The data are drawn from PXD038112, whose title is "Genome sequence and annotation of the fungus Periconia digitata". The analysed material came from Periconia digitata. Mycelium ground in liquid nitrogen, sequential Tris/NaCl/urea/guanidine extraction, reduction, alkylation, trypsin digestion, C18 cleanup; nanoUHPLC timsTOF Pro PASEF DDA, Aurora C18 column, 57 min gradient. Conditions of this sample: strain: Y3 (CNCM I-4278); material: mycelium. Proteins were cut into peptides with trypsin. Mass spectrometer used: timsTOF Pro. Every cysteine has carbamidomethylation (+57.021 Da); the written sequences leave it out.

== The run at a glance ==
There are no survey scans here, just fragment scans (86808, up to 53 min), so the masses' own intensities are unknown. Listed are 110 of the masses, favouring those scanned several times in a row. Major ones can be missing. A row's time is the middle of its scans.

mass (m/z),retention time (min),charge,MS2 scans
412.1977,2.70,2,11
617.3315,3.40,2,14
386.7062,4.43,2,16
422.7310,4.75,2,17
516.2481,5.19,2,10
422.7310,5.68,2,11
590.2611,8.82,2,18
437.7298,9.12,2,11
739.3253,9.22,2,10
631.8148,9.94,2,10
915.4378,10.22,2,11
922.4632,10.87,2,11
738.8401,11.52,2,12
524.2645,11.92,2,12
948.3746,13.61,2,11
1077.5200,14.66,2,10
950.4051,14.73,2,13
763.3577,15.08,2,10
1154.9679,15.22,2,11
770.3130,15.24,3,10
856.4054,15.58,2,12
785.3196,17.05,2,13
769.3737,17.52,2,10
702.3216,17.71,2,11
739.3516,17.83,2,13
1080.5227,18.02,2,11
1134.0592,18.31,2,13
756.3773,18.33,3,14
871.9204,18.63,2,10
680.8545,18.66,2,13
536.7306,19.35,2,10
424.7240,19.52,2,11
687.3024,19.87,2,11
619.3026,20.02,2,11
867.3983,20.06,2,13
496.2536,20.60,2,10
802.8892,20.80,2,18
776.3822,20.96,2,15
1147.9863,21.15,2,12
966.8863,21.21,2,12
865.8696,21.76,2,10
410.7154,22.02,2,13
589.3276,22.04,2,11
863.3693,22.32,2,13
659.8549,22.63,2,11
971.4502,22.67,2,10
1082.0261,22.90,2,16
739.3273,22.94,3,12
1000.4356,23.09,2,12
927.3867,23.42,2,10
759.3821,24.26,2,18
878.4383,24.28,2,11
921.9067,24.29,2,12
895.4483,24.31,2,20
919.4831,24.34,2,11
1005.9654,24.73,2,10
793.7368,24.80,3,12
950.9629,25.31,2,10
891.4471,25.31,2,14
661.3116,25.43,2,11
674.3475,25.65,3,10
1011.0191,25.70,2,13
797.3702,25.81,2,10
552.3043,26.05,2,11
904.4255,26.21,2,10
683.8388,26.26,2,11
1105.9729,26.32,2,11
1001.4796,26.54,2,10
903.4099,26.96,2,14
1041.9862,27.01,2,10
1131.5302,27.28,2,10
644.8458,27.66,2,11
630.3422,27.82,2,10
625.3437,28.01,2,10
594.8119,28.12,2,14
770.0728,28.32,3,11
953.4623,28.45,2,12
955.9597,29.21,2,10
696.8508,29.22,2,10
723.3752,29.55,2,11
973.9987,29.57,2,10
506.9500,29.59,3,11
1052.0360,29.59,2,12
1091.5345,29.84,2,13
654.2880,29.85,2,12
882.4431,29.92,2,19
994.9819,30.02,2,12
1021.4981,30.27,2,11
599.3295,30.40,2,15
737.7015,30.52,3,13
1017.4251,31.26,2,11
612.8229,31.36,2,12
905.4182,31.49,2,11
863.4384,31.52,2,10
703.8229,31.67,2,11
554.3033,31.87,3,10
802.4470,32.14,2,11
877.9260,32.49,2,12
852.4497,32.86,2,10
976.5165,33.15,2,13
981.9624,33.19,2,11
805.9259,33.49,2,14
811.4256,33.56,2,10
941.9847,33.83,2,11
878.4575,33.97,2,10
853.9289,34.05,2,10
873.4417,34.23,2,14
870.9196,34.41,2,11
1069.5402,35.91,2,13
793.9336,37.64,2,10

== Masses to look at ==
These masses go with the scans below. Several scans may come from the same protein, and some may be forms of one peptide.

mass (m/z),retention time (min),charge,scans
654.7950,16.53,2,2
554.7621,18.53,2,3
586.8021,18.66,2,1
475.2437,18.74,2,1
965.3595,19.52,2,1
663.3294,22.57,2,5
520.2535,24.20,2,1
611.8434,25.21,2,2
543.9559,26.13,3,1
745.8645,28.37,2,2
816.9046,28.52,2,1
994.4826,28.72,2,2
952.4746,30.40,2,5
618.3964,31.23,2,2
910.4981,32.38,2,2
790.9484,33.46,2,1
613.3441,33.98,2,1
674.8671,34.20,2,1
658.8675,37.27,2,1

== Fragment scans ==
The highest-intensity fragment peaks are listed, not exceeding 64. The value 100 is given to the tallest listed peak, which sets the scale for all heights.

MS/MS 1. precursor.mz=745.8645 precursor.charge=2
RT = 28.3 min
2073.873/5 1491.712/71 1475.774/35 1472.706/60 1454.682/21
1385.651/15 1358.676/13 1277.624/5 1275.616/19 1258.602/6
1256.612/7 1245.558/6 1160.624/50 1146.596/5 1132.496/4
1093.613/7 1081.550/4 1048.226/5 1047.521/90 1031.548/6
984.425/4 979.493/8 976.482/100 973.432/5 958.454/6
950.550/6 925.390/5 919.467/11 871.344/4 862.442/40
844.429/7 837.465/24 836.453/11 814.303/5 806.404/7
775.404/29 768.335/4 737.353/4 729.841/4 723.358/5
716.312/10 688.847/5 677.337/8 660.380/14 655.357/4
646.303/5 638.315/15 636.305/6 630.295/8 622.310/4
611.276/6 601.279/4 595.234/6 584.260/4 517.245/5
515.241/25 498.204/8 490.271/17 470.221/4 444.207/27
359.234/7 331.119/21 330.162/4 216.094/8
Fragment annotation:
y(9): 976.48
y(10): 1047.52
y(11): 1160.62
y(8): 862.44
y(7): 775.40
b(4): 444.21
b(5): 515.24
b(3): 331.12
y(12): 1275.62
y(4): 490.27
y(12)^2+: 638.32
y(6): 660.38
y(13)-H2O: 1358.68
b(7): 716.31
b(2): 216.09
y(3): 359.23
y(8)-H2O: 844.43
b(12): 1245.56
y(12)-NH3: 1258.60
b(6)-H2O: 611.28
y(9)-H2O: 958.45
b(8)-NH3: 814.30
y(13)^2+: 688.85
b(9)-NH3: 871.34
b(11): 1132.50
int TDL: 330.16
b(10)-NH3: 984.43
parent-NH3^2+: 737.35
Putative peptide: NTDLANSDGLMLAR (very high, 99%)
Source protein: Vacuolar protein sorting-associated protein 1 (PDIGIT_LOCUS2932, A0A9W4U4V0)

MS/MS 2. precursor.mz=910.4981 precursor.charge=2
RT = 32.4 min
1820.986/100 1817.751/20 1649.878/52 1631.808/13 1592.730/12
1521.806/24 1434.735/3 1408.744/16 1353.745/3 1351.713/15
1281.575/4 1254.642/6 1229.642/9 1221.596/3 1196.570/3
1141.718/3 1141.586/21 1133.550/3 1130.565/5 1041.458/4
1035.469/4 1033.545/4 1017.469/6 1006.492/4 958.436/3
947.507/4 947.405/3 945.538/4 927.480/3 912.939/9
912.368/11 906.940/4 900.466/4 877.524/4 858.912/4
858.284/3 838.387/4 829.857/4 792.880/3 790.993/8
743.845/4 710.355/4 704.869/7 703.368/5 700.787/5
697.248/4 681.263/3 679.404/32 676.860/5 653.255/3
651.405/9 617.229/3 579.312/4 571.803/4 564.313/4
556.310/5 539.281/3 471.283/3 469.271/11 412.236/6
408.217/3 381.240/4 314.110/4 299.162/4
Fragment annotation:
y(16): 1649.88
b(7): 679.40
y(15): 1521.81
y(11): 1141.59
y(14): 1408.74
y(13): 1351.71
b(5): 469.27
y(14)^2+: 704.87
y(12): 1254.64
b(9): 877.52
Putative peptide: AVQIGPLPTGPVDGETIR (high, 90%)
Source protein: Peptidase S54 rhomboid domain-containing protein (PDIGIT_LOCUS953, A0A9W4XK01)

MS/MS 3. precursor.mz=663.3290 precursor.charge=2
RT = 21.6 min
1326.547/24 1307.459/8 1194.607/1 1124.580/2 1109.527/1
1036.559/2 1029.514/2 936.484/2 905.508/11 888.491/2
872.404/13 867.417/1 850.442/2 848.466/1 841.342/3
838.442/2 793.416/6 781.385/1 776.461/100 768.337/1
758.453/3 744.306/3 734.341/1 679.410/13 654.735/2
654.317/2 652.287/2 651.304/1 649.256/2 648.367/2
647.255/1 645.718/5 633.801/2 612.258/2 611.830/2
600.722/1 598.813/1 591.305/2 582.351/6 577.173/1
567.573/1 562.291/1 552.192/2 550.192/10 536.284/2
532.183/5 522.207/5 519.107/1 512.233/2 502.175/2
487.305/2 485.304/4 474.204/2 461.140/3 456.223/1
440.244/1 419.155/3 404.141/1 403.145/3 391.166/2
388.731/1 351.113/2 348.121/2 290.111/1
Fragment annotation:
y(7): 776.46
y(6): 679.41
y(8): 905.51
b(5): 550.19
y(5): 582.35
b(5)-H2O: 532.18
y(4): 485.30
int ASME: 419.16
b(4)-H2O: 403.15
b(7): 744.31
b(8): 841.34
y(9): 1036.56
parent-H2O^2+: 654.32
y(8)-NH3: 888.49
int SME: 348.12
b(6): 647.26
y(10)^2+: 562.29
b(3): 290.11
y(11): 1194.61
y(7)^2+: 388.73
Putative peptide: MASMEPPPPQLK (very high, 99%)
Source protein: Vacuolar protein sorting-associated protein 1 (PDIGIT_LOCUS2932, A0A9W4U4V0)

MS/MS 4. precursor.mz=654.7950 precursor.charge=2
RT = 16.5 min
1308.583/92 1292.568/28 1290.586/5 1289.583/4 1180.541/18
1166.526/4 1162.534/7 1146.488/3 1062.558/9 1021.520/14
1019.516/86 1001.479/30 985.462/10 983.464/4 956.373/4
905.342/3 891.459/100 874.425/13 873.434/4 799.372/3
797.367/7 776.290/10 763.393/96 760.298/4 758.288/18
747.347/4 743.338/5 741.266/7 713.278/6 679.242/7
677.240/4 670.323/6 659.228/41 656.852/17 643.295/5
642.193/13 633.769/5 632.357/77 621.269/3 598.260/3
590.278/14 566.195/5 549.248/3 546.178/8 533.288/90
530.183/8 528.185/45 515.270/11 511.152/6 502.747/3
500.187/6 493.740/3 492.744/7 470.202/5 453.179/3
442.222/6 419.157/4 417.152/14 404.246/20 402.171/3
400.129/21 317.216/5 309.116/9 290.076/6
Fragment annotation:
y(8): 891.46
y(7): 763.39
parent: 1308.58
y(5): 533.29
y(9): 1019.52
y(6): 632.36
b(4)-H2O: 528.19
b(5)-H2O: 659.23
b(3)-H2O: 400.13
y(4): 404.25
b(6)-H2O: 758.29
y(10)^2+: 590.28
int CQQ: 417.15
y(8)-NH3: 874.43
y(5)-H2O: 515.27
b(6): 776.29
y(10)-NH3: 1162.53
b(2): 290.08
y(3): 317.22
y(8)-H2O: 873.43
b(5): 677.24
b(7): 905.34
Putative peptide: ECQQMVESLGK (very high, 99%)
Source protein: Vacuolar protein sorting-associated protein 1 (PDIGIT_LOCUS2932, A0A9W4U4V0)

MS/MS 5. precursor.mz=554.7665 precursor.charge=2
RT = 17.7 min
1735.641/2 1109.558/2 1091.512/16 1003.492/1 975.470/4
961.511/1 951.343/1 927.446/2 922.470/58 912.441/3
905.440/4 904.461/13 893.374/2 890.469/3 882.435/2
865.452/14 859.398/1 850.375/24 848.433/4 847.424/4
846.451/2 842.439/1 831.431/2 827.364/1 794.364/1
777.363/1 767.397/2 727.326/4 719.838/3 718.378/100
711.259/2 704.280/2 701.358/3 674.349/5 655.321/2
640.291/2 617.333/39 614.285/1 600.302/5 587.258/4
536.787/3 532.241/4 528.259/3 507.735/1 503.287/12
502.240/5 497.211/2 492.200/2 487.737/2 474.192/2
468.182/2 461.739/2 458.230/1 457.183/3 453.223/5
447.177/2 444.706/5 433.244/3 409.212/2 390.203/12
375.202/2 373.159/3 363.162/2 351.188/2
Fragment annotation:
y(6): 718.38
y(8): 922.47
y(5): 617.33
y(7): 865.45
y(8)-H2O: 904.46
y(4): 503.29
y(3): 390.20
y(5)-NH3: 600.30
y(8)-NH3^2+: 453.22
y(7)-NH3: 848.43
y(8)-NH3: 905.44
y(7)-H2O: 847.42
y(6)-NH3: 701.36
y(6)-NH3^2+: 351.19
b(5)-H2O: 474.19
y(8)^2+: 461.74
b(5): 492.20
int FTN: 363.16
Putative peptide: DAGFTNINTR (very high, 99%)
Source protein: S-adenosyl-L-methionine-dependent methyltransferase (PDIGIT_LOCUS5236, A0A9W4UC43)

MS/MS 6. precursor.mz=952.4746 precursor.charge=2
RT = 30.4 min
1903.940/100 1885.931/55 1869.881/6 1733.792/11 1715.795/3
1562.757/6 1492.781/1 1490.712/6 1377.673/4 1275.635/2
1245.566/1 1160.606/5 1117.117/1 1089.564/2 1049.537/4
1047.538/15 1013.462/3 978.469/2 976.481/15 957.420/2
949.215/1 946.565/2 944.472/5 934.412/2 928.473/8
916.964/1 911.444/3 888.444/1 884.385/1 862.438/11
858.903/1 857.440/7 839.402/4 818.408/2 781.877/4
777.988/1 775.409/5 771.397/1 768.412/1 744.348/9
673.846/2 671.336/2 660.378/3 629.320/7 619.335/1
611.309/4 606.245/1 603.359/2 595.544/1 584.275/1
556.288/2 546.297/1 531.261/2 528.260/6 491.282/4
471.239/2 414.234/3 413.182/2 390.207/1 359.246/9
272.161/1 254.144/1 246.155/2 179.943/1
Relative to scan 1, the neutral mass is about 413.22 Da heavier. The peaks in common include scan 1's y(6), y(7), y(8), y(9), y(10), y(11) and y(12). Moved by the same mass: scan 1's b(2) to 629.32 (b(7) here), b(3) to 744.35 (b(8) here), b(4) to 857.44 (b(9) here), b(5) to 928.47 (b(10) here).
Fragment annotation:
parent: 1903.94
y(10): 1047.54
y(9): 976.48
y(8): 862.44
y(3): 359.25
b(8): 744.35
b(10): 928.47
b(9): 857.44
b(7): 629.32
y(14): 1490.71
y(11): 1160.61
y(7): 775.41
b(7)-H2O: 611.31
b(10)-NH3: 911.44
b(5): 414.23
y(6): 660.38
y(2): 246.16
y(12): 1275.64
y(5): 603.36
y(18)^2+: 916.96
b(3): 272.16
y(17)-NH3^2+: 858.90
Putative peptide: AVTAANTDLANSDGLMLAR (very high, 99%)
Source protein: Vacuolar protein sorting-associated protein 1 (PDIGIT_LOCUS2932, A0A9W4U4V0)

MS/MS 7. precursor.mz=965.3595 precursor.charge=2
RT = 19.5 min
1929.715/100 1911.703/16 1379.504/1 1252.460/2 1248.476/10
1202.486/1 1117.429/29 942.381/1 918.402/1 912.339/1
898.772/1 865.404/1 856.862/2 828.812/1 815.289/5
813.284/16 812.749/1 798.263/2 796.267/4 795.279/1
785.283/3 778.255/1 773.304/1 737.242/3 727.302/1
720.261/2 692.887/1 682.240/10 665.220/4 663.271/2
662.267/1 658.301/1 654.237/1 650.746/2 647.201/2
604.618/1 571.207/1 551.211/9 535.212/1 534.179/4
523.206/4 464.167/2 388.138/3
Fragment annotation:
parent: 1929.72
y(9): 1117.43
b(7): 813.28
b(6): 682.24
y(10): 1248.48
b(5): 551.21
b(6)-NH3: 665.22
b(7)-NH3: 796.27
b(5)-NH3: 534.18
b(4): 388.14
y(11): 1379.50
y(5): 662.27
b(7)-H2O: 795.28
y(13)^2+: 828.81
y(6)-H2O: 773.30
Putative peptide: SDANYMMPNDEEENDR (high, 90%)
Source protein: S-adenosyl-L-methionine-dependent methyltransferase (PDIGIT_LOCUS5236, A0A9W4UC43)

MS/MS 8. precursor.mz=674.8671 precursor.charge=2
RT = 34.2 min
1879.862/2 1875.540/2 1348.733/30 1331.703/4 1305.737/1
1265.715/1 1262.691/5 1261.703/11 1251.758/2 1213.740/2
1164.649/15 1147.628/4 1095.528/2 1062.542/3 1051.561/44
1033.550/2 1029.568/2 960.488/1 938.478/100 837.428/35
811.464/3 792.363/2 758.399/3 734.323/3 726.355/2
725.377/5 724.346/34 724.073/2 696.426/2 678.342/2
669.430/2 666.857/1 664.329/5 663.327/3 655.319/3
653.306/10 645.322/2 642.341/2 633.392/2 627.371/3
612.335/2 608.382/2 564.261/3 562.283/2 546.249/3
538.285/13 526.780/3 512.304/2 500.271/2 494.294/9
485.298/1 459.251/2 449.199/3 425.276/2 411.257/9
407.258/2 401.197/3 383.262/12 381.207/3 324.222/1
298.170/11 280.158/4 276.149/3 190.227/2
Fragment annotation:
y(8): 938.48
y(9): 1051.56
y(7): 837.43
y(6): 724.35
parent: 1348.73
y(10): 1164.65
y(4): 538.29
a(4): 383.26
b(3): 298.17
y(11): 1261.70
y(5): 653.31
b(5)-H2O: 494.29
b(4): 411.26
y(10)-NH3: 1147.63
int ADYV: 449.20
y(2): 276.15
b(5): 512.30
y(9)-H2O: 1033.55
int PLIT: 425.28
b(7): 696.43
Putative peptide: SPLITIADYVEK (very high, 99%)
Source protein: NACHT-NTPase and P-loop NTPases N-terminal domain-containing protein (PDIGIT_LOCUS13698, A0A9W4XTX1)

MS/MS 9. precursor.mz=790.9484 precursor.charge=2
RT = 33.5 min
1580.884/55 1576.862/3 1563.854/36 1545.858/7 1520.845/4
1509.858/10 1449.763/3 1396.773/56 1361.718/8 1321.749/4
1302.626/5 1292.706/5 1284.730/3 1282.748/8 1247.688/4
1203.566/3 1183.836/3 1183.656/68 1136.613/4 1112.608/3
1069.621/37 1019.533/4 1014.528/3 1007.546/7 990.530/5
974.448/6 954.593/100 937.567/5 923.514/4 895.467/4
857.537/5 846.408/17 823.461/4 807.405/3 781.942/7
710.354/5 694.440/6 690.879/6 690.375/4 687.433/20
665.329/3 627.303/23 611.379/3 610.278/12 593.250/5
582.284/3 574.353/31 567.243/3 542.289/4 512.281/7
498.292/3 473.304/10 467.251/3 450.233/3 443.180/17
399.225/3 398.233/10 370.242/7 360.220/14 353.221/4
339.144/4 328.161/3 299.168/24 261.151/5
Fragment annotation:
y(9): 954.59
y(11): 1183.66
y(13): 1396.77
parent: 1580.88
y(10): 1069.62
y(5): 574.35
b(3): 299.17
b(6): 627.30
y(6): 687.43
y(3): 360.22
b(6)-NH3: 610.28
b(4): 398.23
y(4): 473.30
y(14): 1509.86
y(12): 1282.75
parent-H2O^2+: 781.94
b(10): 1007.55
a(4): 370.24
b(5): 512.28
y(13)-NH3^2+ isotope: 690.88
b(10)-NH3: 990.53
y(2): 261.15
y(9)-NH3: 937.57
y(8): 857.54
y(13)-NH3^2+: 690.38
int NVN: 328.16
Putative peptide: AINVNDPGLITLVNK (very high, 99%)
Source protein: Vacuolar protein sorting-associated protein 1 (PDIGIT_LOCUS2932, A0A9W4U4V0)

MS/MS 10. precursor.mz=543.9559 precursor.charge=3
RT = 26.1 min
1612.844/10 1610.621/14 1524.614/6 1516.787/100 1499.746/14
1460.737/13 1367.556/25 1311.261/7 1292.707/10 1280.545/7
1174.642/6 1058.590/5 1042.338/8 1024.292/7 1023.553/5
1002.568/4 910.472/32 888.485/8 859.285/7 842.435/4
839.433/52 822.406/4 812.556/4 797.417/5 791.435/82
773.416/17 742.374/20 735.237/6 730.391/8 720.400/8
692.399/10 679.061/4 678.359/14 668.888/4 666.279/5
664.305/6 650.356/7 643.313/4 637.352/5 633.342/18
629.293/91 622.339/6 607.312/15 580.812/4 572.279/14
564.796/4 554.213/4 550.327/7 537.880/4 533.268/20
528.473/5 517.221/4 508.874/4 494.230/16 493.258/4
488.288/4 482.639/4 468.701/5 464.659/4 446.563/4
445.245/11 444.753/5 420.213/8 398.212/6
Fragment annotation:
y(15): 1516.79
y(6): 629.29
b(8): 791.44
y(8): 839.43
y(9): 910.47
y(7): 742.37
b(8)-H2O: 773.42
b(6): 607.31
y(5): 572.28
y(15)-NH3: 1499.75
b(7): 720.40
b(9): 888.49
y(14)^2+: 730.39
b(9)^2+: 444.75
b(11): 1058.59
y(12)^2+: 637.35
y(10): 1023.55
y(8)-NH3: 822.41
y(11)^2+: 580.81
Putative peptide: LGGELHLAPIGNEPGR (very high, 99%)
Source protein: S-adenosyl-L-methionine-dependent methyltransferase (PDIGIT_LOCUS5236, A0A9W4UC43)

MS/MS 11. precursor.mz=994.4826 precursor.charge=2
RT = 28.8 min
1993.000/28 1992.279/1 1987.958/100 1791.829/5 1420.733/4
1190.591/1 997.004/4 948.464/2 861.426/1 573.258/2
Fragment annotation:
parent: 1987.96
y(10): 948.46
y(9): 861.43
y(12): 1190.59
Putative peptide: GVLDGNNQELSATELSGGAR (low, 60%) or none of these (low, 40%)
Source protein: Vacuolar protein sorting-associated protein 1 (PDIGIT_LOCUS2932, A0A9W4U4V0), if the peptide is right

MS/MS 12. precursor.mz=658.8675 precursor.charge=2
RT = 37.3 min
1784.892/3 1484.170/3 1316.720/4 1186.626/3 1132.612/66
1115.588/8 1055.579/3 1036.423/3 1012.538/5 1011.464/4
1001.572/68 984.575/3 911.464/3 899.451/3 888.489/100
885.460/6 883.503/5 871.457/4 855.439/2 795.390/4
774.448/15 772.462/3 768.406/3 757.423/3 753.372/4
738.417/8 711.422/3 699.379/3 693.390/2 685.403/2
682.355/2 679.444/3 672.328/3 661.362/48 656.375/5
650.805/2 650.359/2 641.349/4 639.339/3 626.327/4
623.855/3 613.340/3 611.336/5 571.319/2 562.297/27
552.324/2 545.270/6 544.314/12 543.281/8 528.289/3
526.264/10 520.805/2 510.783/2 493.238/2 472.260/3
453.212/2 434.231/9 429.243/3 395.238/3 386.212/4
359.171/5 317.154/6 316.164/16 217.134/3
Fragment annotation:
y(7): 888.49
y(8): 1001.57
y(9): 1132.61
y(5): 661.36
y(4): 562.30
b(3): 316.16
y(6): 774.45
b(5)-NH3: 526.26
b(7)-NH3: 738.42
y(9)-NH3: 1115.59
y(4)-NH3: 545.27
int MLN: 359.17
b(6): 656.38
b(8): 883.50
y(7)-NH3: 871.46
y(6)-NH3: 757.42
int IMLN: 472.26
parent-NH3^2+: 650.36
Putative peptide: AIMLNLVQWTK (very high, 99%)
Source protein: Vacuolar protein sorting-associated protein 1 (PDIGIT_LOCUS2932, A0A9W4U4V0)

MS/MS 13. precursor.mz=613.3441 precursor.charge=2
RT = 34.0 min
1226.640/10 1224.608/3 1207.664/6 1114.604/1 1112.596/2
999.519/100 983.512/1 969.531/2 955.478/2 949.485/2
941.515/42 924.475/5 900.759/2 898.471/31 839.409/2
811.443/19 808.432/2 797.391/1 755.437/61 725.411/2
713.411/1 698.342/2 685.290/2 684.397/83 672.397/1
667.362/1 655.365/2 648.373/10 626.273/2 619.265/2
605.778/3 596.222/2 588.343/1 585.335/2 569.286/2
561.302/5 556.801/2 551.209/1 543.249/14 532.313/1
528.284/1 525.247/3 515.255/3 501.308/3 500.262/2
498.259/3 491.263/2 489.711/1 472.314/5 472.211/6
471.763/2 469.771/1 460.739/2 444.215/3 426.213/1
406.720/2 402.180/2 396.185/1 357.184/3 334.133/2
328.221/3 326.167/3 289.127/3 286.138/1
Fragment annotation:
y(8): 999.52
y(7): 898.47
y(6): 811.44
y(5): 648.37
b(3): 328.22
y(4): 501.31
b(7): 839.41
y(9): 1112.60
y(8)^2+: 500.26
y(9)^2+: 556.80
y(8)-H2O^2+: 491.26
Putative peptide: LITSYFNIVR (very high, 99%)
Source protein: Vacuolar protein sorting-associated protein 1 (PDIGIT_LOCUS2932, A0A9W4U4V0)

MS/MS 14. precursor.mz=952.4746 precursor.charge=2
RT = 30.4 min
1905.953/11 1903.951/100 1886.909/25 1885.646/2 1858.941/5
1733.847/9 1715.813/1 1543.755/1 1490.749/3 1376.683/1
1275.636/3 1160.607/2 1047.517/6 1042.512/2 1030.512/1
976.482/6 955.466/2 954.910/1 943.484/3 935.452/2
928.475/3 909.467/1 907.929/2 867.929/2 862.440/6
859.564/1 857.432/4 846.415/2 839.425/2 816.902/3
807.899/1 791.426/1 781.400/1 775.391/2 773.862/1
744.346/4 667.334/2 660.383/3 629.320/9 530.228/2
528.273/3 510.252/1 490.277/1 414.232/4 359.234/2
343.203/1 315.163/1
Same precursor as scan 6 and at about the same time. The peaks in common include that scan's b(9), b(10), y(6), y(8), y(9), y(10), y(11) and y(12).
Fragment annotation:
parent: 1903.95
y(17): 1733.85
b(7): 629.32
y(9): 976.48
y(8): 862.44
y(10): 1047.52
b(5): 414.23
b(8): 744.35
b(9): 857.43
y(16)^2+: 816.90
y(6): 660.38
y(12): 1275.64
b(6): 528.27
y(14): 1490.75
b(10): 928.48
parent-H2O^2+: 943.48
b(9)-H2O: 839.43
b(11): 1042.51
y(11): 1160.61
y(3): 359.23
y(15)^2+: 781.40
y(16)-H2O^2+: 807.90
y(4): 490.28
y(13): 1376.68
y(10)-NH3: 1030.51
y(17)-H2O: 1715.81
b(4): 343.20
y(15)-H2O: 1543.76
Putative peptide: AVTAANTDLANSDGLMLAR (very high, 99%)
Source protein: Vacuolar protein sorting-associated protein 1 (PDIGIT_LOCUS2932, A0A9W4U4V0)

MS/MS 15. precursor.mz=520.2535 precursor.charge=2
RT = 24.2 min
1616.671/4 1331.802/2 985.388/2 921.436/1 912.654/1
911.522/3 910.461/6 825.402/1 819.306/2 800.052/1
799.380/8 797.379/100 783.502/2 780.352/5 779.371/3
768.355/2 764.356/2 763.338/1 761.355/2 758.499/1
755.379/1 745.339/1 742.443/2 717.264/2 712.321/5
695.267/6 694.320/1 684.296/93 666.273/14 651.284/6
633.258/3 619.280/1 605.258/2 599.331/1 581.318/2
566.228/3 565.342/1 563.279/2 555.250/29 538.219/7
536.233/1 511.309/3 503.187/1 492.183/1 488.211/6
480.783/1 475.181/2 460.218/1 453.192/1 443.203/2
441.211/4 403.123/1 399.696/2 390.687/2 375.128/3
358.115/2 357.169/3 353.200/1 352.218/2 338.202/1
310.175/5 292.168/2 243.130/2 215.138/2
Fragment annotation:
y(6): 797.38
y(5): 684.30
y(4): 555.25
y(4)-NH3: 538.22
y(7): 910.46
int LENM: 488.21
y(6)-NH3: 780.35
y(2): 310.18
b(6)-H2O: 712.32
y(3): 441.21
int ENM: 375.13
y(6)-H2O: 779.37
a(2): 215.14
b(2): 243.13
b(3)-H2O: 338.20
Putative peptide: ELLENMYK (very high, 99%)
Source protein: Vacuolar protein sorting-associated protein 1 (PDIGIT_LOCUS2932, A0A9W4U4V0)

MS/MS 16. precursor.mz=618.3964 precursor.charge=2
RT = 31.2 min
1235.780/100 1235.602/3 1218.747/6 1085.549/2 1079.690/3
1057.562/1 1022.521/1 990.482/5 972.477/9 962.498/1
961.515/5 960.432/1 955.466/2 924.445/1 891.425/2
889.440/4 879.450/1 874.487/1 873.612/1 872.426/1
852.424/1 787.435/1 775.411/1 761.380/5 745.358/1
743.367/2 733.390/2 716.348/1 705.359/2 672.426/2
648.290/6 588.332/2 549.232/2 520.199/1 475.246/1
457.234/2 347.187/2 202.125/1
Fragment annotation:
y(9): 1079.69
Putative peptide: RPLILQLINR (low, 60%) or none of these (low, 40%)
Source protein: Vacuolar protein sorting-associated protein 1 (PDIGIT_LOCUS2932, A0A9W4U4V0), if the peptide is right

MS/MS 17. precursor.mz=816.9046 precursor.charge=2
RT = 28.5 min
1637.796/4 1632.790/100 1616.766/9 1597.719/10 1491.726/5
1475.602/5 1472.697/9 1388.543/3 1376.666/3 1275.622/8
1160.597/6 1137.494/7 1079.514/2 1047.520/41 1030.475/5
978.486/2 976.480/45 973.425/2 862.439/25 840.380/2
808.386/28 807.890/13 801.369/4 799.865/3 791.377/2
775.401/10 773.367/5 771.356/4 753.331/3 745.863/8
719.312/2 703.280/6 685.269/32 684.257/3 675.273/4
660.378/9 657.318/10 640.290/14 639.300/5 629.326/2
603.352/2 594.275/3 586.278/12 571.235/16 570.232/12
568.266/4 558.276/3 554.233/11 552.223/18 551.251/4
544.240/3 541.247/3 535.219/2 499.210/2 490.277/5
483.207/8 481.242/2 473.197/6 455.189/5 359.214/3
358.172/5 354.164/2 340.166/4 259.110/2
Against scan 1, the neutral mass is about 142.08 Da heavier. Shared peaks include that scan's y(4), y(6), y(7), y(8), y(9), y(10) and y(12). Moved by the same mass: scan 1's b(2) to 358.17 (b(4) here), b(3) to 473.20 (b(5) here), b(4) to 586.28 (b(6) here), b(5) to 657.32 (b(7) here).
Fragment annotation:
parent: 1632.79
y(9): 976.48
y(10): 1047.52
parent-NH3^2+: 808.39
y(8): 862.44
b(7)-NH3: 640.29
parent-H2O^2+: 807.89
b(6): 586.28
b(7): 657.32
y(7): 775.40
y(14)-H2O: 1472.70
y(6): 660.38
y(14)^2+: 745.86
y(12): 1275.62
y(11): 1160.60
b(5): 473.20
b(5)-H2O: 455.19
b(7)-H2O: 639.30
y(10)-NH3: 1030.48
y(4): 490.28
b(4): 358.17
b(8): 771.36
b(6)-H2O: 568.27
b(4)-H2O: 340.17
y(13): 1376.67
b(10): 973.43
b(9)-H2O: 840.38
y(5): 603.35
Putative peptide: AANTDLANSDGLMLAR (very high, 99%)
Source protein: Vacuolar protein sorting-associated protein 1 (PDIGIT_LOCUS2932, A0A9W4U4V0)

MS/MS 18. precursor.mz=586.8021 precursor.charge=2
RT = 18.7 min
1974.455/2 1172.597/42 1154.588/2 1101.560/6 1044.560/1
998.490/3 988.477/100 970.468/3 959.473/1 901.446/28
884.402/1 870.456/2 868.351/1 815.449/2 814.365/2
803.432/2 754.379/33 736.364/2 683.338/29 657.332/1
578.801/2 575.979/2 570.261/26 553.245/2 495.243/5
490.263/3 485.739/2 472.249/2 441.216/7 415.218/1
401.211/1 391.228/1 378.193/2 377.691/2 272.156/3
Fragment annotation:
y(8): 988.48
parent: 1172.60
y(6): 754.38
y(5): 683.34
y(7): 901.45
y(4): 570.26
y(3): 441.22
y(9): 1101.56
y(8)-H2O: 970.47
b(9): 998.49
b(3): 272.16
b(5): 490.26
y(6)-H2O: 736.36
b(5)-H2O: 472.25
y(6)^2+: 377.69
y(8)-H2O^2+: 485.74
b(4)-H2O: 401.21
Putative peptide: AISFALEHER (very high, 99%)
Source protein: Vacuolar protein sorting-associated protein 1 (PDIGIT_LOCUS2932, A0A9W4U4V0)

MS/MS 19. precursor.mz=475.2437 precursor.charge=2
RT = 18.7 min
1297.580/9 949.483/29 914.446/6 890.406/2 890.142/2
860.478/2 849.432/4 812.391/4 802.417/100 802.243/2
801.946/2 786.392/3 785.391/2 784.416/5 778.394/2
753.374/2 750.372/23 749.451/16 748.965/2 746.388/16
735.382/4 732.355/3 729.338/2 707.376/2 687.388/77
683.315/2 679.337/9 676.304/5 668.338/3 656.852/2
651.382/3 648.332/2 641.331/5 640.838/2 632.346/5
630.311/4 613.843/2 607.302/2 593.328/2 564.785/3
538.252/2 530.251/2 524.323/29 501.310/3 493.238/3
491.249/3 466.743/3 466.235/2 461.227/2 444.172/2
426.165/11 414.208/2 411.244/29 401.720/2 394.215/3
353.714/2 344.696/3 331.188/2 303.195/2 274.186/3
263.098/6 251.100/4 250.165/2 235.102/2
Fragment annotation:
y(6): 802.42
y(5): 687.39
y(3): 411.24
parent: 949.48
y(4): 524.32
b(3): 426.17
b(2): 263.10
y(6)-H2O: 784.42
b(5): 676.30
y(3)-NH3: 394.22
y(2): 274.19
int YIH: 414.21
a(2): 235.10
parent-H2O^2+: 466.24
y(6)-NH3: 785.39
Putative peptide: FDYIHVR (very high, 99%)
Source protein: S-adenosyl-L-methionine-dependent methyltransferase (PDIGIT_LOCUS5236, A0A9W4UC43)

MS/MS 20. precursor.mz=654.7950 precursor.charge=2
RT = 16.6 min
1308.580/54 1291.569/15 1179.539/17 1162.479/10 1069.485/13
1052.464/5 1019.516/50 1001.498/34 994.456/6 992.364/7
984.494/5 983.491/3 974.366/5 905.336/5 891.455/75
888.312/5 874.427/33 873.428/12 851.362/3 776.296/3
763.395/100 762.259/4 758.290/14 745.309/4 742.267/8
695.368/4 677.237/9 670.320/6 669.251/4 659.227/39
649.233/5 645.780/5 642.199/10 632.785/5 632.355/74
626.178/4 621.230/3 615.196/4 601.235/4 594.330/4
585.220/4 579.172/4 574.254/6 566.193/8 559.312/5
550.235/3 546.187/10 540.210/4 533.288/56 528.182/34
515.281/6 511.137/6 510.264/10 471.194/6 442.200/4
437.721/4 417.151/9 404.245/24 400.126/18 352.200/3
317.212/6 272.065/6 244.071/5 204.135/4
The same precursor as scan 4 and at about the same time. Shared peaks include scan 4's b(7), y(3), y(4), y(5), y(6), y(7), y(8) and y(9).
Fragment annotation:
y(7): 763.40
y(8): 891.46
y(6): 632.36
y(5): 533.29
parent: 1308.58
y(9): 1019.52
b(5)-H2O: 659.23
y(9)-H2O: 1001.50
b(4)-H2O: 528.18
y(8)-NH3: 874.43
y(4): 404.25
b(3)-H2O: 400.13
y(10): 1179.54
b(6)-H2O: 758.29
y(8)-H2O: 873.43
b(10): 1162.48
y(9)^2+: 510.26
b(4): 546.19
b(5): 677.24
int CQQ: 417.15
b(8): 992.36
y(3): 317.21
b(2)-H2O: 272.07
y(5)-H2O: 515.28
parent-H2O^2+: 645.78
b(7)-NH3: 888.31
b(7): 905.34
a(5): 649.23
b(8)-H2O: 974.37
y(8)-NH3^2+: 437.72
y(2): 204.14
b(6): 776.30
Putative peptide: ECQQMVESLGK (very high, 99%)
Source protein: Vacuolar protein sorting-associated protein 1 (PDIGIT_LOCUS2932, A0A9W4U4V0)

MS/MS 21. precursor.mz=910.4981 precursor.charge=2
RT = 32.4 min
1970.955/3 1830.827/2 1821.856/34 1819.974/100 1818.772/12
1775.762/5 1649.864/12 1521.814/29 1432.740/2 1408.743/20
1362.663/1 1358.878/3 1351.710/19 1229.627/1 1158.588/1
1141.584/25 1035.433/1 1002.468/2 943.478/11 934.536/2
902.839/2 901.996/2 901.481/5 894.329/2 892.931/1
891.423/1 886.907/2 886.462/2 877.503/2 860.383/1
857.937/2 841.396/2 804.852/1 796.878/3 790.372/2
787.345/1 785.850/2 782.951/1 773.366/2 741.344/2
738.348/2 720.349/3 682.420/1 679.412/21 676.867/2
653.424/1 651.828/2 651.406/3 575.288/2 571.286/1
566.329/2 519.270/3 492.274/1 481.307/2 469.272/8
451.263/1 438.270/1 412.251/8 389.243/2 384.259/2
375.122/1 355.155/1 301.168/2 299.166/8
The same precursor as scan 2 and at about the same time. The peaks in common include that scan's b(5), b(7), y(11), y(13), y(14), y(15) and y(16).
Fragment annotation:
parent: 1819.97
y(15): 1521.81
y(11): 1141.58
b(7): 679.41
y(14): 1408.74
y(13): 1351.71
y(16): 1649.86
y(9): 943.48
b(3): 299.17
b(4): 412.25
b(5): 469.27
parent-H2O^2+: 901.48
y(3): 389.24
b(9): 877.50
a(4): 384.26
y(8): 886.46
b(6): 566.33
parent-NH3^2+: 902.00
b(10): 934.54
y(11)^2+: 571.29
b(5)-H2O: 451.26
Putative peptide: AVQIGPLPTGPVDGETIR (very high, 99%)
Source protein: Peptidase S54 rhomboid domain-containing protein (PDIGIT_LOCUS953, A0A9W4XK01)

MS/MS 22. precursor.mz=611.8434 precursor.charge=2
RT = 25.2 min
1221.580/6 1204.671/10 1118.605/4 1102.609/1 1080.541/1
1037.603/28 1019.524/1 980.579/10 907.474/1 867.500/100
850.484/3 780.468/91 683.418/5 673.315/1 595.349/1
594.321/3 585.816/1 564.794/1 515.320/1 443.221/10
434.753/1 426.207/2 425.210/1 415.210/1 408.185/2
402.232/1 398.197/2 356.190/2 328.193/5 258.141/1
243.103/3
Fragment annotation:
y(8): 867.50
y(7): 780.47
y(10): 1037.60
b(5): 443.22
y(9): 980.58
a(4): 328.19
y(6): 683.42
b(3): 243.10
b(4): 356.19
y(4): 515.32
b(5)-H2O: 425.21
int GIS: 258.14
y(5)-NH3: 595.35
Putative peptide: NAGISPAPINLR (very high, 99%)
Source protein: Vacuolar protein sorting-associated protein 1 (PDIGIT_LOCUS2932, A0A9W4U4V0)

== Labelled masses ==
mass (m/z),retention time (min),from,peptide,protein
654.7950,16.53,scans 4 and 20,ECQQMVESLGK,Vacuolar protein sorting-associated protein 1 (A0A9W4U4V0)
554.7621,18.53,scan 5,DAGFTNINTR,S-adenosyl-L-methionine-dependent methyltransferase (A0A9W4UC43)
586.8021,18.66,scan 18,AISFALEHER,Vacuolar protein sorting-associated protein 1 (A0A9W4U4V0)
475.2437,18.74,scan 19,FDYIHVR,S-adenosyl-L-methionine-dependent methyltransferase (A0A9W4UC43)
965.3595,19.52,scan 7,SDANYMMPNDEEENDR,S-adenosyl-L-methionine-dependent methyltransferase (A0A9W4UC43)
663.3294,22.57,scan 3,MASMEPPPPQLK,Vacuolar protein sorting-associated protein 1 (A0A9W4U4V0)
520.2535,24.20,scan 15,ELLENMYK,Vacuolar protein sorting-associated protein 1 (A0A9W4U4V0)
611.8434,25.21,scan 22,NAGISPAPINLR,Vacuolar protein sorting-associated protein 1 (A0A9W4U4V0)
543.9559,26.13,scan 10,LGGELHLAPIGNEPGR,S-adenosyl-L-methionine-dependent methyltransferase (A0A9W4UC43)
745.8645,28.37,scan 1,NTDLANSDGLMLAR,Vacuolar protein sorting-associated protein 1 (A0A9W4U4V0)
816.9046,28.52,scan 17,AANTDLANSDGLMLAR,Vacuolar protein sorting-associated protein 1 (A0A9W4U4V0)
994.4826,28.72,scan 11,GVLDGNNQELSATELSGGAR (uncertain),"Vacuolar protein sorting-associated protein 1 (A0A9W4U4V0), if the peptide is right"
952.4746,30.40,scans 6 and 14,AVTAANTDLANSDGLMLAR,Vacuolar protein sorting-associated protein 1 (A0A9W4U4V0)
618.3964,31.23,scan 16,RPLILQLINR (uncertain),"Vacuolar protein sorting-associated protein 1 (A0A9W4U4V0), if the peptide is right"
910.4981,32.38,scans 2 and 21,AVQIGPLPTGPVDGETIR,Peptidase S54 rhomboid domain-containing protein (A0A9W4XK01)
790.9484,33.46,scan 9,AINVNDPGLITLVNK,Vacuolar protein sorting-associated protein 1 (A0A9W4U4V0)
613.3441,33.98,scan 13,LITSYFNIVR,Vacuolar protein sorting-associated protein 1 (A0A9W4U4V0)
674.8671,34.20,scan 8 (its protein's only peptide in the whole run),SPLITIADYVEK,NACHT-NTPase and P-loop NTPases N-terminal domain-containing protein (A0A9W4XTX1) (rests on one peptide)
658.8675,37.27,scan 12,AIMLNLVQWTK,Vacuolar protein sorting-associated protein 1 (A0A9W4U4V0)

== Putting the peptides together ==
- Scans 1, 3, 4, 6, 9, 12, 13, 14, 15, 17, 18, 20 and 22: 11 peptides of Vacuolar protein sorting-associated protein 1 (PDIGIT_LOCUS2932, A0A9W4U4V0). These scans cover residues 99-113, 234-245, 295-313, 369-378, 683-694, 713-722, 732-742, 748-755 and 775-785 of its 794 residues. Scans 11 and 16 may belong here too.
- Scans 5, 7, 10 and 19: 4 peptides of S-adenosyl-L-methionine-dependent methyltransferase (PDIGIT_LOCUS5236, A0A9W4UC43). These scans cover residues 126-141, 153-168, 226-232 and 311-320 of its 404 residues.